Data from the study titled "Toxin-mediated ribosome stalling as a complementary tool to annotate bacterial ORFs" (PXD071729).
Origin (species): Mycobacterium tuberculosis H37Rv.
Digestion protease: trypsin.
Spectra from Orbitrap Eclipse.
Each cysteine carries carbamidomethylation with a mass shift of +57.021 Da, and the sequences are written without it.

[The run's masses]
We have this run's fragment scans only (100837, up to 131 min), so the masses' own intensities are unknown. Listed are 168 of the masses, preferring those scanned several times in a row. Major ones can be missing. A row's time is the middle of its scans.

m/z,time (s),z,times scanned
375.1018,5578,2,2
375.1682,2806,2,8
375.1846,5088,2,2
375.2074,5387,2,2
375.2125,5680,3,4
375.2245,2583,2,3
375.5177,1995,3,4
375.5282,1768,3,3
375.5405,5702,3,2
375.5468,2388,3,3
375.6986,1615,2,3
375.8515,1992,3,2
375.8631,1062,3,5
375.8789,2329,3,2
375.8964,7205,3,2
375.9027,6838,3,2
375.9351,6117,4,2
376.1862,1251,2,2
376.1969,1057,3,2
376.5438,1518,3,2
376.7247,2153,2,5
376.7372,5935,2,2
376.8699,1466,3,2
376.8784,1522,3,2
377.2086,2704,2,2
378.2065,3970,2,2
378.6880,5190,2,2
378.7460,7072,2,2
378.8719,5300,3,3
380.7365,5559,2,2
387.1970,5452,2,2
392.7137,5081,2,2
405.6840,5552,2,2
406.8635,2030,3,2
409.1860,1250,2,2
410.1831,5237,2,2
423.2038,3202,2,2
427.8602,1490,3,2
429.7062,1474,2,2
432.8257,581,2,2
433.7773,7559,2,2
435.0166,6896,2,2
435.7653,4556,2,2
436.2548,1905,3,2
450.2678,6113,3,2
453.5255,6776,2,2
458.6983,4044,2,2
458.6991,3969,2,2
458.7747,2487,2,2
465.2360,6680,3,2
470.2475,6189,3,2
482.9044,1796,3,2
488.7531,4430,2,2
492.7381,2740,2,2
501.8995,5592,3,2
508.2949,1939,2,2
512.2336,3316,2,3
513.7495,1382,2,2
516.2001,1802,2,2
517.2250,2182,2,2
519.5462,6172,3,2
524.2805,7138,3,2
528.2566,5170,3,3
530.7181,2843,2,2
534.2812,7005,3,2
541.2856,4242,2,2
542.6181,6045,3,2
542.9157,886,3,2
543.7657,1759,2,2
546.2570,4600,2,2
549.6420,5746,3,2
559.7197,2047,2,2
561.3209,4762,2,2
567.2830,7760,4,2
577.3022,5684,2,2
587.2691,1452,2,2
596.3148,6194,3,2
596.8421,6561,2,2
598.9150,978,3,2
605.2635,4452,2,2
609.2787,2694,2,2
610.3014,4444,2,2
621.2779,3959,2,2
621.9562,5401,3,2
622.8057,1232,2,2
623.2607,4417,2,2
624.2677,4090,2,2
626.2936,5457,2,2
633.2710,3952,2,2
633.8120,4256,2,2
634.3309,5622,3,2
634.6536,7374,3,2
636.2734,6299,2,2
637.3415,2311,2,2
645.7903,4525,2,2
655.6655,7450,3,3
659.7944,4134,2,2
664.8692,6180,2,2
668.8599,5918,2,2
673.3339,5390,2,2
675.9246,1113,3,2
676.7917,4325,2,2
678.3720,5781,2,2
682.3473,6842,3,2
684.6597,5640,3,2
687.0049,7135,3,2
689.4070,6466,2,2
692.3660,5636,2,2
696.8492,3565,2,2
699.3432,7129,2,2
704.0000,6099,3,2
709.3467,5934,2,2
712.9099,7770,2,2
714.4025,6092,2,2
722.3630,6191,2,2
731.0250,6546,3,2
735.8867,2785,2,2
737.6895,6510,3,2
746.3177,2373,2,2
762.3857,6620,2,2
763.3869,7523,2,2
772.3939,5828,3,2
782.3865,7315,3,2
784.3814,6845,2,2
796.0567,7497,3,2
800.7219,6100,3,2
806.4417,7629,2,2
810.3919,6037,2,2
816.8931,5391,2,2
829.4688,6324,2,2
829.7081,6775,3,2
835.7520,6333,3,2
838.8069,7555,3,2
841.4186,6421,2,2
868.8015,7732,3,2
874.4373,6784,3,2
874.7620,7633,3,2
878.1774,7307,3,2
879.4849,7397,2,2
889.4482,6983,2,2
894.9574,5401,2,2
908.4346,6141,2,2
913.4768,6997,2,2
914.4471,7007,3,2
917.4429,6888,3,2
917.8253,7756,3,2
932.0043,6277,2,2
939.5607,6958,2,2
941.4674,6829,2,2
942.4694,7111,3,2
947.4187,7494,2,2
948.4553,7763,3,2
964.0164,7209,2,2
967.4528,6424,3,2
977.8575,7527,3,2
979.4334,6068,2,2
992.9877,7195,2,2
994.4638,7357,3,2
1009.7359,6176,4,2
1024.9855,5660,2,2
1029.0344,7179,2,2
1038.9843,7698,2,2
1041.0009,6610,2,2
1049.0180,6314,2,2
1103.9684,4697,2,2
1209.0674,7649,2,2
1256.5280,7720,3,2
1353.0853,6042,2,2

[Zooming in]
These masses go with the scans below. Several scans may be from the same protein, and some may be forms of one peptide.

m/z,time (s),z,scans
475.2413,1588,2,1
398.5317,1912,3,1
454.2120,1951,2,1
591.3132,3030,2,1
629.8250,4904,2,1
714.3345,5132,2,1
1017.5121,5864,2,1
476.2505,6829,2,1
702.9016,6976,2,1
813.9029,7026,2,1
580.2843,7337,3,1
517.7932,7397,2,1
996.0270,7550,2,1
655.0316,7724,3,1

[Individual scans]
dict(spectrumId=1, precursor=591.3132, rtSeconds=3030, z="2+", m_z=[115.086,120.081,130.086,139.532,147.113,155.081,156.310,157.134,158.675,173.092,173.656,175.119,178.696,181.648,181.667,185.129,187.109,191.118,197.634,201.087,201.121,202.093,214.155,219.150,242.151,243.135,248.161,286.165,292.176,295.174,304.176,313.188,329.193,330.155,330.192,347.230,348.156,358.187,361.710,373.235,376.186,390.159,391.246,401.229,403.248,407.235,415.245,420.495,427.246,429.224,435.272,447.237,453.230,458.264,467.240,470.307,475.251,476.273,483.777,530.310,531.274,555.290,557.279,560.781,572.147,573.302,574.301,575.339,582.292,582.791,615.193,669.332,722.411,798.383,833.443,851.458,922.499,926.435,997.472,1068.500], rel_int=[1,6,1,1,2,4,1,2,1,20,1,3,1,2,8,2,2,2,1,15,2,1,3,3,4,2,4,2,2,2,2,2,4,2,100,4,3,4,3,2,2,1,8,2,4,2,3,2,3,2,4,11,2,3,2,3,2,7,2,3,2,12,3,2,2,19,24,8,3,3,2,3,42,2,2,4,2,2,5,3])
Fragment assignments: none made
Peptide call: none found

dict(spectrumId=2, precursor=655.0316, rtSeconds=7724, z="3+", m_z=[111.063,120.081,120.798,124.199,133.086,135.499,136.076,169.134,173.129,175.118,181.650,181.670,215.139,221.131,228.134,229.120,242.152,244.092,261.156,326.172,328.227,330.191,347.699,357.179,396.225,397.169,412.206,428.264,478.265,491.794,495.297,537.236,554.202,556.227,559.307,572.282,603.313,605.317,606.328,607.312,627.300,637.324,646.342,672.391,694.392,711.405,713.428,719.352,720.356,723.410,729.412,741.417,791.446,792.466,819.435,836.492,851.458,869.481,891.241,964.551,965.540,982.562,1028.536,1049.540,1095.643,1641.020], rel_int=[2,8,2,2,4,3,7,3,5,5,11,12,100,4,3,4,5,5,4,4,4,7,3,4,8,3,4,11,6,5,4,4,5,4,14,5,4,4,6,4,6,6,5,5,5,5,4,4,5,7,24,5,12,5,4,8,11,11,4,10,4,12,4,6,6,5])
Fragment assignments:
y_7 729.412
y_5 559.307
y_4 428.264
b_8 836.492
b_4 396.225
b_7 723.410
b_6-H2O 606.328
b_2 242.152
y_6 672.391
y_1 175.118
PID internal 326.172
b_6-NH3 607.312
y_10 1028.536
Peptide call: QLGPIDVLVNNAGIMPVGR [99%]
Likely co-fragmented peptide: QLATVIDQLLPV/2 at m/z 655.39, with y_2 215.139, y_3 328.227, b_7 741.417, b_8 869.481, b_9 982.562, b_10 1095.643

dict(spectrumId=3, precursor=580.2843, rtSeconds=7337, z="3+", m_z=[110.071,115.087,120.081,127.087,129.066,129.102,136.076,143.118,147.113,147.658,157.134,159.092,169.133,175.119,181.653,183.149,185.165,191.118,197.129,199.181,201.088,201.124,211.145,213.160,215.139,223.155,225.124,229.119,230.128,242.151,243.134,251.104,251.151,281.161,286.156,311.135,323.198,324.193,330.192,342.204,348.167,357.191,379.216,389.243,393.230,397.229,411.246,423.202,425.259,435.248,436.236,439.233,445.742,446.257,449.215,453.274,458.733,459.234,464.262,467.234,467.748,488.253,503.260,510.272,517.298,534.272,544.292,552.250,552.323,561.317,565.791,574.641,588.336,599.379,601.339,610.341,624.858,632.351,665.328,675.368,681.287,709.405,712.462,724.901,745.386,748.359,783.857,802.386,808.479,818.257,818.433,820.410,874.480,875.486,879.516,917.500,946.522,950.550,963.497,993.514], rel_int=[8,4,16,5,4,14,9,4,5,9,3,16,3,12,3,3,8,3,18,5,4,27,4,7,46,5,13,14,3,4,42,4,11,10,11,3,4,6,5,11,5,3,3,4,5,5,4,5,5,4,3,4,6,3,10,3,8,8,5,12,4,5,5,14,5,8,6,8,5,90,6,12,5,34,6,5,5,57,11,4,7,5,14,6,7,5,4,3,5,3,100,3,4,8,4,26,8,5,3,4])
Fragment assignments:
a_2 215.139
b_2 243.134
imm. F 120.081
y_1-H2O 129.102
b_2-H2O 225.124
y_6-NH3^2 286.156
imm. Y 136.076
imm. H 110.071
y_5 517.298
y_6 588.336
y_1 147.113
y_3 389.243
y_4 446.257
Peptide call: ELAYMHAEGFAAGELK as its M+2 isotope [50%]; else other [50%]

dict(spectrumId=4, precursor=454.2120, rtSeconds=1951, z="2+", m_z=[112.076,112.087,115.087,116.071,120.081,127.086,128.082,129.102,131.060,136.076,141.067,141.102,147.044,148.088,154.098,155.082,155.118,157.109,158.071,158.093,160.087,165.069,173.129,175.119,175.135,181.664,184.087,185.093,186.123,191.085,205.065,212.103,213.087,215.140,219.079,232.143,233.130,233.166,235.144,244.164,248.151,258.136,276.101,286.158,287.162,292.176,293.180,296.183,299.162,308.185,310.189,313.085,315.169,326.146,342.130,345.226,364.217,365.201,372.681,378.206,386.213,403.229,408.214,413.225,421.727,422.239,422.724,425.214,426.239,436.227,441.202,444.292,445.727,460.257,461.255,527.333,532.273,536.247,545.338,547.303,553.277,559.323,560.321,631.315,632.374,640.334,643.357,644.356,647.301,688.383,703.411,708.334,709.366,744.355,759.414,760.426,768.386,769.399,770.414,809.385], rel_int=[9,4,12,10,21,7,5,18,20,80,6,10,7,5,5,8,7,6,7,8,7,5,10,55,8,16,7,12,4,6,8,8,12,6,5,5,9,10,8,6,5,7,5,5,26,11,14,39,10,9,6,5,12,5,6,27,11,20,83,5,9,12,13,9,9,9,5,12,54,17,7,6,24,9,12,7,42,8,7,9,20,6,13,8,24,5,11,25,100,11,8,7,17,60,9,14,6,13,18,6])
Fragment assignments:
y_5 647.301
y_6^2 372.681
imm. Y 136.076
y_6 744.355
y_1 175.119
y_4 532.273
y_3 403.229
a_2 233.130
y_1-NH3 158.093
PDEV internal 441.202
PDE internal 342.130
y_1-H2O 157.109
imm. R-NH3 112.087
Peptide call: YPDEVER [95%]

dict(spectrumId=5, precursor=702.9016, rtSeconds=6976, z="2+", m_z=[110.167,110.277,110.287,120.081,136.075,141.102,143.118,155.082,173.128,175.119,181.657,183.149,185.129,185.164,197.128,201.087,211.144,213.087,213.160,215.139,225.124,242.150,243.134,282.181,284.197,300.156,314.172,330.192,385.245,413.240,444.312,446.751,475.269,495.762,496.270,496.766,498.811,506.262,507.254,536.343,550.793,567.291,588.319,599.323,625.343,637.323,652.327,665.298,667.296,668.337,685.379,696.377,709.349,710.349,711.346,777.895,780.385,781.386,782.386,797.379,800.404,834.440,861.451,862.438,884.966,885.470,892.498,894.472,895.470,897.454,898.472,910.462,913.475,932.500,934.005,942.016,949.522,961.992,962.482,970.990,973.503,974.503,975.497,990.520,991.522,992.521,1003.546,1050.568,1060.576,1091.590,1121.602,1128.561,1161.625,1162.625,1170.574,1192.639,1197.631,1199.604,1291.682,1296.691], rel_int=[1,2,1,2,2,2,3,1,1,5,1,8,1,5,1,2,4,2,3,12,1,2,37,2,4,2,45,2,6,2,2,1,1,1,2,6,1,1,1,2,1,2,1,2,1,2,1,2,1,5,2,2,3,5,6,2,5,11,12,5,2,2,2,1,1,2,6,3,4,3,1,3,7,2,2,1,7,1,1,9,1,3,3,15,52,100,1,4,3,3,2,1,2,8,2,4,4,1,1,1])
Fragment assignments:
y_9 949.522
y_8 892.498
a_2 185.164
y_1 175.119
y_10 1050.568
b_3 284.197
y_12 1192.639
b_2 213.160
y_11 1121.602
y_9-NH3 932.500
y_6 696.377
y_8^2 446.751
y_5 625.343
y_9^2 475.269
Peptide call: VIAATGPVAELAHR [90%]
Likely co-fragmented peptide: IEAVPIAGFAQMR/2 at m/z 701.88, with b_2 243.134, b_3 314.172, b_4 413.240, y_5 652.327, y_6 709.349, y_7 780.385, y_9 990.520

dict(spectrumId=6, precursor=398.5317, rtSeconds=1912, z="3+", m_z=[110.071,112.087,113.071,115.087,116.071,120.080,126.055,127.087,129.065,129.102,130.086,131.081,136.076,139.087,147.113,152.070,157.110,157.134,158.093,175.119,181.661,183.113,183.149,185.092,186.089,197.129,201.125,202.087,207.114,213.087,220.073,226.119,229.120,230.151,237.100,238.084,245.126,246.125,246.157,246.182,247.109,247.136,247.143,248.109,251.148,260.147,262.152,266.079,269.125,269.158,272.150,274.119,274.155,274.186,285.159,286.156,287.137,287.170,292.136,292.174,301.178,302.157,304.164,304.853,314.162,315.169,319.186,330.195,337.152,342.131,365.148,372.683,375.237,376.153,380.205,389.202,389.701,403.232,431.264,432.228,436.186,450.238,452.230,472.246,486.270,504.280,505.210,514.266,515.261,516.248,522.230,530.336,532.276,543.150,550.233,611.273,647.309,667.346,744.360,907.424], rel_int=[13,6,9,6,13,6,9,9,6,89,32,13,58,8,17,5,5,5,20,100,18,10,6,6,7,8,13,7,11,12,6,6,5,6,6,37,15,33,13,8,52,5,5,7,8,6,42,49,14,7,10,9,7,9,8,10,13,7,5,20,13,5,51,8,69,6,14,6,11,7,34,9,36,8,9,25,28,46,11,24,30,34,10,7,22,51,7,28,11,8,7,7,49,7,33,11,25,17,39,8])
Compared with scan 4, this peptide measures about 286.16 Da heavier. Shared peaks include scan 4's y_1, y_3, y_4, y_5, y_6 and y_6^2.
Fragment assignments:
y_1 175.119
imm. Y 136.076
y_2 304.164
y_4 532.276
y_3 403.232
y_6 744.360
b_4 450.238
y_4-H2O 514.266
y_5 647.309
b_4-H2O 432.228
y_1-NH3 158.093
a_2 131.081
y_2-NH3 287.137
y_2-H2O 286.156
y_6^2 372.683
YPD internal 376.153
y_7 907.424
PDE internal 342.131
b_3-H2O 269.158
b_3 287.170
imm. R-NH3 112.087
y_1-H2O 157.110
Peptide call: GTKYPDEVER [99%]

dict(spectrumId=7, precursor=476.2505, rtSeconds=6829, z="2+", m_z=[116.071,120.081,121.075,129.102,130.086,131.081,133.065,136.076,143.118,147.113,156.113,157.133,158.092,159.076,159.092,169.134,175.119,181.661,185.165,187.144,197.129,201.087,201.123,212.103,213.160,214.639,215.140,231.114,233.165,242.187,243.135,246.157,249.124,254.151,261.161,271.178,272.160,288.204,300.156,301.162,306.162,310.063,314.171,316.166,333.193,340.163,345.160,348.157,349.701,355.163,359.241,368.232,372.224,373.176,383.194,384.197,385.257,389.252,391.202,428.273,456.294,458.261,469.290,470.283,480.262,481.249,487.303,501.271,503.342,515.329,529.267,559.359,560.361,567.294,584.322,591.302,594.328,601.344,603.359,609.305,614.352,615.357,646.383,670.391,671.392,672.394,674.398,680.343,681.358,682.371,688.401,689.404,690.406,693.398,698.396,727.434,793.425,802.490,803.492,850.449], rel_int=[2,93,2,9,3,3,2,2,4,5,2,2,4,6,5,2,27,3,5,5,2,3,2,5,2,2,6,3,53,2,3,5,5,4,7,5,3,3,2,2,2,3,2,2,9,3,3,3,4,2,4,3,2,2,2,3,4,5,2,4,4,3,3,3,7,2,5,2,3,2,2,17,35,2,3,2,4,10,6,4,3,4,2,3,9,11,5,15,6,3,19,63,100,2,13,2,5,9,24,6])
Fragment assignments:
imm. F 120.081
y_5 680.343
y_2 333.193
y_1-H2O 129.102
y_3 480.262
y_7 850.449
b_2 159.076
imm. W 159.092
y_1 147.113
y_6 793.425
y_4 609.305
b_3-H2O 254.151
a_2 131.081
AEF internal 348.157
y_1-NH3 130.086
b_3 272.160
LAE internal 314.171
y_2-NH3 316.166
Peptide call: TGLAEFWK [99%]
Likely co-fragmented peptide: LKLDGSIPNQLAR/3 at m/z 475.61, with y_1 175.119, b_2 242.187, y_2 246.157, y_3 359.241, y_4 487.303, y_5 601.344, b_6 614.352, y_6 698.396, b_7 727.434

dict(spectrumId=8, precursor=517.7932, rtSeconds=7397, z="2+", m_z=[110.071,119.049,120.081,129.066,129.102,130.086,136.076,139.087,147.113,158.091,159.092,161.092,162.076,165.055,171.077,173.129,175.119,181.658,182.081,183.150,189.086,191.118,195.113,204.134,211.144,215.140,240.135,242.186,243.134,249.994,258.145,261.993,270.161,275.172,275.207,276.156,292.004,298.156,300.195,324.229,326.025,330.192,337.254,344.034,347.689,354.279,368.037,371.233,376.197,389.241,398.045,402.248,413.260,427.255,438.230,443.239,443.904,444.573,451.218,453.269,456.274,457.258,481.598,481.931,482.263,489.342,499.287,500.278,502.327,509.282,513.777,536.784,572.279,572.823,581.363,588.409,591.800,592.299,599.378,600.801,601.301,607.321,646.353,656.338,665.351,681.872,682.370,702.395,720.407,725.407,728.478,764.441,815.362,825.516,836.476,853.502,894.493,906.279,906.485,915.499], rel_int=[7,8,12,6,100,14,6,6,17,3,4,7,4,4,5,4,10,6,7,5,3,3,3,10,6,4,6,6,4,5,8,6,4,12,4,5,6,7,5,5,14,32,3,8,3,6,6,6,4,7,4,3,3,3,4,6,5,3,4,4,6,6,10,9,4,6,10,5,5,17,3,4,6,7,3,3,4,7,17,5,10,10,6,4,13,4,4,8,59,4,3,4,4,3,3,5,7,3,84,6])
Fragment assignments: none made
Peptide call: not identified
Several fragments fit a peptide of similar m/z: RTNAENEFVTIKK/3 at m/z 517.28, with y_1 147.113, y_2 275.207, b_4 443.239, y_4 489.342, b_5 572.279, y_5 588.409, b_7 815.362

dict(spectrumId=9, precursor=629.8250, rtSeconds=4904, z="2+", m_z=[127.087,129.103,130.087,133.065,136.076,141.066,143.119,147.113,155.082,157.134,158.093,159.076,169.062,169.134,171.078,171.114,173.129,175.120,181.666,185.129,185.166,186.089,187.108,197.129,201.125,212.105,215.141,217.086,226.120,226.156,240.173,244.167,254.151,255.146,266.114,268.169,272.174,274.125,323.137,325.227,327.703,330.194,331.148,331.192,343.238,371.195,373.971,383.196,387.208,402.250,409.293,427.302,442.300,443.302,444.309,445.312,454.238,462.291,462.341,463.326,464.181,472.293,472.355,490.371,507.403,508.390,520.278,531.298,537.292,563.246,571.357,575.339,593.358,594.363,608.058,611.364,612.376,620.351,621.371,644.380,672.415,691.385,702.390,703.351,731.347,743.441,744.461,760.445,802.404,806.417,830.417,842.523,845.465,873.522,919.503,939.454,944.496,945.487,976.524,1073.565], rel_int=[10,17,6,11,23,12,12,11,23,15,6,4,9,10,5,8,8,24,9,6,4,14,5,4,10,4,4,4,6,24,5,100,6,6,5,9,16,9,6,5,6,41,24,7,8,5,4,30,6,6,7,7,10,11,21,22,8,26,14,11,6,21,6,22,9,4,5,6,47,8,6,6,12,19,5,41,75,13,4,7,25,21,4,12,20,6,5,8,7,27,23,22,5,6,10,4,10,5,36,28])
Fragment assignments:
y_2 244.167
y_11^2 537.292
y_10 976.524
PGLD internal 383.196
y_11 1073.565
y_8 806.417
y_2-H2O 226.156
imm. Y 136.076
y_7 691.385
y_1-H2O 129.103
b_2 186.089
y_6 620.351
y_1 147.113
y_9 919.503
PGL internal 268.169
b_2-NH3 169.062
y_3 343.238
PGLDA internal 454.238
b_4-NH3 323.137
y_1-NH3 130.087
a_2 158.093
a_3 255.146
y_3-H2O 325.227
b_3-NH3 266.114
Peptide call: ANPGLDAGGYVPK [99%]

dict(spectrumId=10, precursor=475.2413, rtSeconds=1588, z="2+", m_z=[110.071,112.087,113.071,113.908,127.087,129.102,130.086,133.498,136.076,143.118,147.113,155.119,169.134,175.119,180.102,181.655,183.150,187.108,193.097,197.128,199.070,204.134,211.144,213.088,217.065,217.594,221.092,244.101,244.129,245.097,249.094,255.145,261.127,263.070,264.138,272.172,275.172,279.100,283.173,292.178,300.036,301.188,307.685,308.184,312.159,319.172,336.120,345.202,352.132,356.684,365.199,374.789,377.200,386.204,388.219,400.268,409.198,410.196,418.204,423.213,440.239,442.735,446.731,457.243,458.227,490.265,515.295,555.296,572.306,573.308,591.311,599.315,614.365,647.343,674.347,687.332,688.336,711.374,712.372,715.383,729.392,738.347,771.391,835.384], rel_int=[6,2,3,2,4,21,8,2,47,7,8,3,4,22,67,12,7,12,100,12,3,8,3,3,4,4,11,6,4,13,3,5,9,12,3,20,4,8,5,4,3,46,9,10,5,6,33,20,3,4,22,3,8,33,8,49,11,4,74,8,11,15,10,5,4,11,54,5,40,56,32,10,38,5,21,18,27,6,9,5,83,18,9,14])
Fragment assignments:
a_2 193.097
y_6 729.392
y_4 515.295
y_3 400.268
imm. Y 136.076
y_5 614.365
b_3 336.120
y_1 175.119
y_6^2 365.199
y_2 272.172
b_2 221.092
y_7^2 446.731
y_5^2 307.685
y_6-H2O 711.374
y_2-NH3 255.145
y_6-NH3^2 356.684
DVDK internal 458.227
imm. R-NH3 112.087
Peptide call: GYDVDKPR [99%]
Likely co-fragmented peptide: LM[Oxidation]DPSSPGK/2 at m/z 474.23, with y_1 147.113, y_2 204.134, b_2 261.127, y_3 301.188, y_4 388.219, y_6 572.306, y_7 687.332

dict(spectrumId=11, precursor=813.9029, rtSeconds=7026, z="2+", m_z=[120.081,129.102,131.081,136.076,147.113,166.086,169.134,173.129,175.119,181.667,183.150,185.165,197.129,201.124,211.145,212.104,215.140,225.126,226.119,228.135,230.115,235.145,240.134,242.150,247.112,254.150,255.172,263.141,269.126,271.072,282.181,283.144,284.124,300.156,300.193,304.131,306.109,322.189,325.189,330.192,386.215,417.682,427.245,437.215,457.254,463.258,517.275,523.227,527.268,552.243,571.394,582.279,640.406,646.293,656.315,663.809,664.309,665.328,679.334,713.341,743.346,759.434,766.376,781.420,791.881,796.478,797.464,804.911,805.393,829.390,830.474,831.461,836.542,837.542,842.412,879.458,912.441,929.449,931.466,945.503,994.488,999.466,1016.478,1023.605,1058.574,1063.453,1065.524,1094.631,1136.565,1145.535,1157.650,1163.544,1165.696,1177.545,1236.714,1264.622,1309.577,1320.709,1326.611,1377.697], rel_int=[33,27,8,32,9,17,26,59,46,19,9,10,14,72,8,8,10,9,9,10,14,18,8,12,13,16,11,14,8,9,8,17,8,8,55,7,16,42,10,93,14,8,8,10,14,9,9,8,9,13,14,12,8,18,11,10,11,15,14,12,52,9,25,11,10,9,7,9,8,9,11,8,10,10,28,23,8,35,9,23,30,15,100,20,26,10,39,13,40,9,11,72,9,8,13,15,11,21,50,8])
Fragment assignments:
y_9 1016.478
b_2 201.124
y_10 1163.544
a_2 173.129
b_3 300.193
y_6 743.346
y_11 1326.611
y_1 175.119
y_8 929.449
imm. F 120.081
imm. Y 136.076
y_7 842.412
b_7-H2O 766.376
VY-CO internal 235.145
y_9-NH3 999.466
VY internal 263.141
y_12^2 713.341
y_10^2 582.279
y_11^2 M+1 664.309
y_5 656.315
y_11-NH3 1309.577
y_11^2 663.809
y_10-H2O 1145.535
y_4 527.268
b_4 463.258
b_3-H2O 282.181
Peptide call: SLVYFSSVSENTHR as its M+1 isotope [99%]

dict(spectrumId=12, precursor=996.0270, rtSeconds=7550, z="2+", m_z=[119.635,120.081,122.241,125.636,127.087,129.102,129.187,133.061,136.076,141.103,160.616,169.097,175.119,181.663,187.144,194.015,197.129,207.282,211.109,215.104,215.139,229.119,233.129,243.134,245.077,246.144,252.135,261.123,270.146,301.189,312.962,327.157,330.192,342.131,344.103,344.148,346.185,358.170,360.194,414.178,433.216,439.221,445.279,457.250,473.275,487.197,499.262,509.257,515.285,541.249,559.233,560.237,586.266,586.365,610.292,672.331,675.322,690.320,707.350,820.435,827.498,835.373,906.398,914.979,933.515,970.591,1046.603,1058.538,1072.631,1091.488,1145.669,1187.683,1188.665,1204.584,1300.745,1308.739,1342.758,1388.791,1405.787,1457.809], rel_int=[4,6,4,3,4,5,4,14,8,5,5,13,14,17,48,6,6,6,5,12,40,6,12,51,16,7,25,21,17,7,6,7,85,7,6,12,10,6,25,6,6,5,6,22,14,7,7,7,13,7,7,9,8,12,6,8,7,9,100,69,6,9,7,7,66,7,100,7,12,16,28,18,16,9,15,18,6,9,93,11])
Fragment assignments:
y_7 707.350
y_10 1046.603
y_13 1405.787
y_8 820.435
y_9 933.515
b_2 243.134
a_2 215.139
y_11 1145.669
PYV internal 360.194
PY internal 261.123
y_12 1308.739
DE internal 245.077
y_1 175.119
PYVL internal 473.275
y_10-NH3^2 515.285
PYVLI internal 586.365
EVD internal 344.148
VD internal 215.104
PY-CO internal 233.129
y_4 346.185
y_7-NH3 690.320
b_5 586.266
imm. Y 136.076
DEP internal 342.131
b_9 1058.538
y_6 610.292
EV internal 229.119
EV-H2O internal 211.109
b_4-H2O 439.221
Peptide call: IEVDEPYVLILPTYGGGR [99%]

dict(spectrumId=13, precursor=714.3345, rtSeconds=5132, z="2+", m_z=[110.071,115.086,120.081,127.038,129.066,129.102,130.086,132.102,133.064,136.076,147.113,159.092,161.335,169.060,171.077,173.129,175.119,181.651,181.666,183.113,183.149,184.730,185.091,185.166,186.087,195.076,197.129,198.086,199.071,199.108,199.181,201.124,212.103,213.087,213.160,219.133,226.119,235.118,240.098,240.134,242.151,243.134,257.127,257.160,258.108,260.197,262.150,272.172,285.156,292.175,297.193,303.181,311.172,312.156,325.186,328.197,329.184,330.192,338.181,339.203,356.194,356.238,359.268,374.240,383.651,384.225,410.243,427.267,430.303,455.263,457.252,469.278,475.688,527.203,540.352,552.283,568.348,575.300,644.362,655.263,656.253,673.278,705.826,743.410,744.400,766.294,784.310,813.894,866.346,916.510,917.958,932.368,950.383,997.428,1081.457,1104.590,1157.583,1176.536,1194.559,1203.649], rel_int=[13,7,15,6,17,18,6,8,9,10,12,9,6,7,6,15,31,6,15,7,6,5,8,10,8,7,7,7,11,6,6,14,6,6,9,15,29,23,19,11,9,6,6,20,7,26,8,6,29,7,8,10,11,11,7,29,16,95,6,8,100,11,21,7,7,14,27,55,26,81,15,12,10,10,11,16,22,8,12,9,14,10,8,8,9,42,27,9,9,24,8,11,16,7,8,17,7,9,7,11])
Fragment assignments:
b_6-H2O 766.294
b_6 784.310
b_2-H2O 240.098
b_8-H2O 950.383
y_3-H2O 329.184
y_2 219.133
b_5 656.253
y_2-H2O 201.124
imm. H 110.071
y_6 644.362
b_8-H2O^2 475.688
b_9 1081.457
p-NH3^2 705.826
y_1 132.102
b_6-H2O^2 383.651
b_2 258.108
Peptide call: EQTCHQPSLQSL [99%]

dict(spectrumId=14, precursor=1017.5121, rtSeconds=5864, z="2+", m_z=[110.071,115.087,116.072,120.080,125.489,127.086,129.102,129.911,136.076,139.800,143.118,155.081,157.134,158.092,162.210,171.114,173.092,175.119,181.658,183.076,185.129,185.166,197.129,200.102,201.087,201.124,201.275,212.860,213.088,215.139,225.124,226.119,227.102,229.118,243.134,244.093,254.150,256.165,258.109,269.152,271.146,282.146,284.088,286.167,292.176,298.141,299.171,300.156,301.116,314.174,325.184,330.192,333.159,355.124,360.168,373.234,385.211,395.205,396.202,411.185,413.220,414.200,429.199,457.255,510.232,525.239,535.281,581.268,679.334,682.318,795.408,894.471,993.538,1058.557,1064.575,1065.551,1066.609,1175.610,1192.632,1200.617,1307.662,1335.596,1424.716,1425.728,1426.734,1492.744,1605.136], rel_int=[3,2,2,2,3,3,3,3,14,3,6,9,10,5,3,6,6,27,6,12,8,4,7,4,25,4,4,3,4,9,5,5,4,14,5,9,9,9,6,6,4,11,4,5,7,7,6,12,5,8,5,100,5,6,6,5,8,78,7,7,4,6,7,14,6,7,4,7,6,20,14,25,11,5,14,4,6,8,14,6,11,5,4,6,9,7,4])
Fragment assignments:
y_3 395.205
y_1 175.119
b_2 201.087
y_8 894.471
y_6 682.318
y_11 1192.632
VE internal 229.118
y_7 795.408
y_10 1064.575
imm. Y 136.076
b_3 300.156
b_2-H2O 183.076
b_3-H2O 282.146
y_12 1307.662
y_9 993.538
QD internal 244.093
IT internal 215.139
y_11-NH3 1175.610
b_4-H2O 411.185
IT-H2O internal 197.129
y_14 1492.744
y_5 581.268
b_4 429.199
AV internal 171.114
a_2 173.092
LGQD internal 414.200
LGQ internal 299.171
y_4 510.232
AV-CO internal 143.118
GQD internal 301.116
EL internal 243.134
EL-H2O internal 225.124
y_1-NH3 158.092
VE-CO internal 201.124
QA internal 200.102
Peptide call: EAVELGQDQAVVITADGYR [99%]

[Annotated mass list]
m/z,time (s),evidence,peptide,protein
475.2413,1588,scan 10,GYDVDKPR,glmS
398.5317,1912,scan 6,GTKYPDEVER,glmS
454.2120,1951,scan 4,YPDEVER,glmS
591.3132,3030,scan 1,unknown,-
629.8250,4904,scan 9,ANPGLDAGGYVPK,nrdI
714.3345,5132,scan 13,EQTCHQPSLQSL,nrdI
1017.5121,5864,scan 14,EAVELGQDQAVVITADGYR,glmS
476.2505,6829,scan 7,TGLAEFWK,nrdI
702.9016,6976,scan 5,VIAATGPVAELAHR,glmS
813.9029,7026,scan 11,SLVYFSSVSENTHR as its M+1 isotope,nrdI
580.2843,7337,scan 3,ELAYMHAEGFAAGELK as its M+2 isotope (uncertain),"glmS, if the peptide is right"
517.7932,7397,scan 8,unknown,-
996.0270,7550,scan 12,IEVDEPYVLILPTYGGGR,nrdI
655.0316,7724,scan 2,QLGPIDVLVNNAGIMPVGR,Probable short-chain type dehydrogenase (P95150)

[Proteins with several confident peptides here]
- Scans 4, 5, 6, 10 and 14: 5 peptides of Glutamine--fructose-6-phosphate aminotransferase [isomerizing] (glmS, P9WN49). These scans cover residues 210-228, 435-444, 459-472 and 608-615 of its 624 residues. Scan 3 may belong here too.
- Scans 7, 9, 11, 12 and 13: 5 peptides of Protein NrdI (nrdI, P9WIZ3). These scans cover residues 7-20, 38-68 and 131-150 of its 150 residues.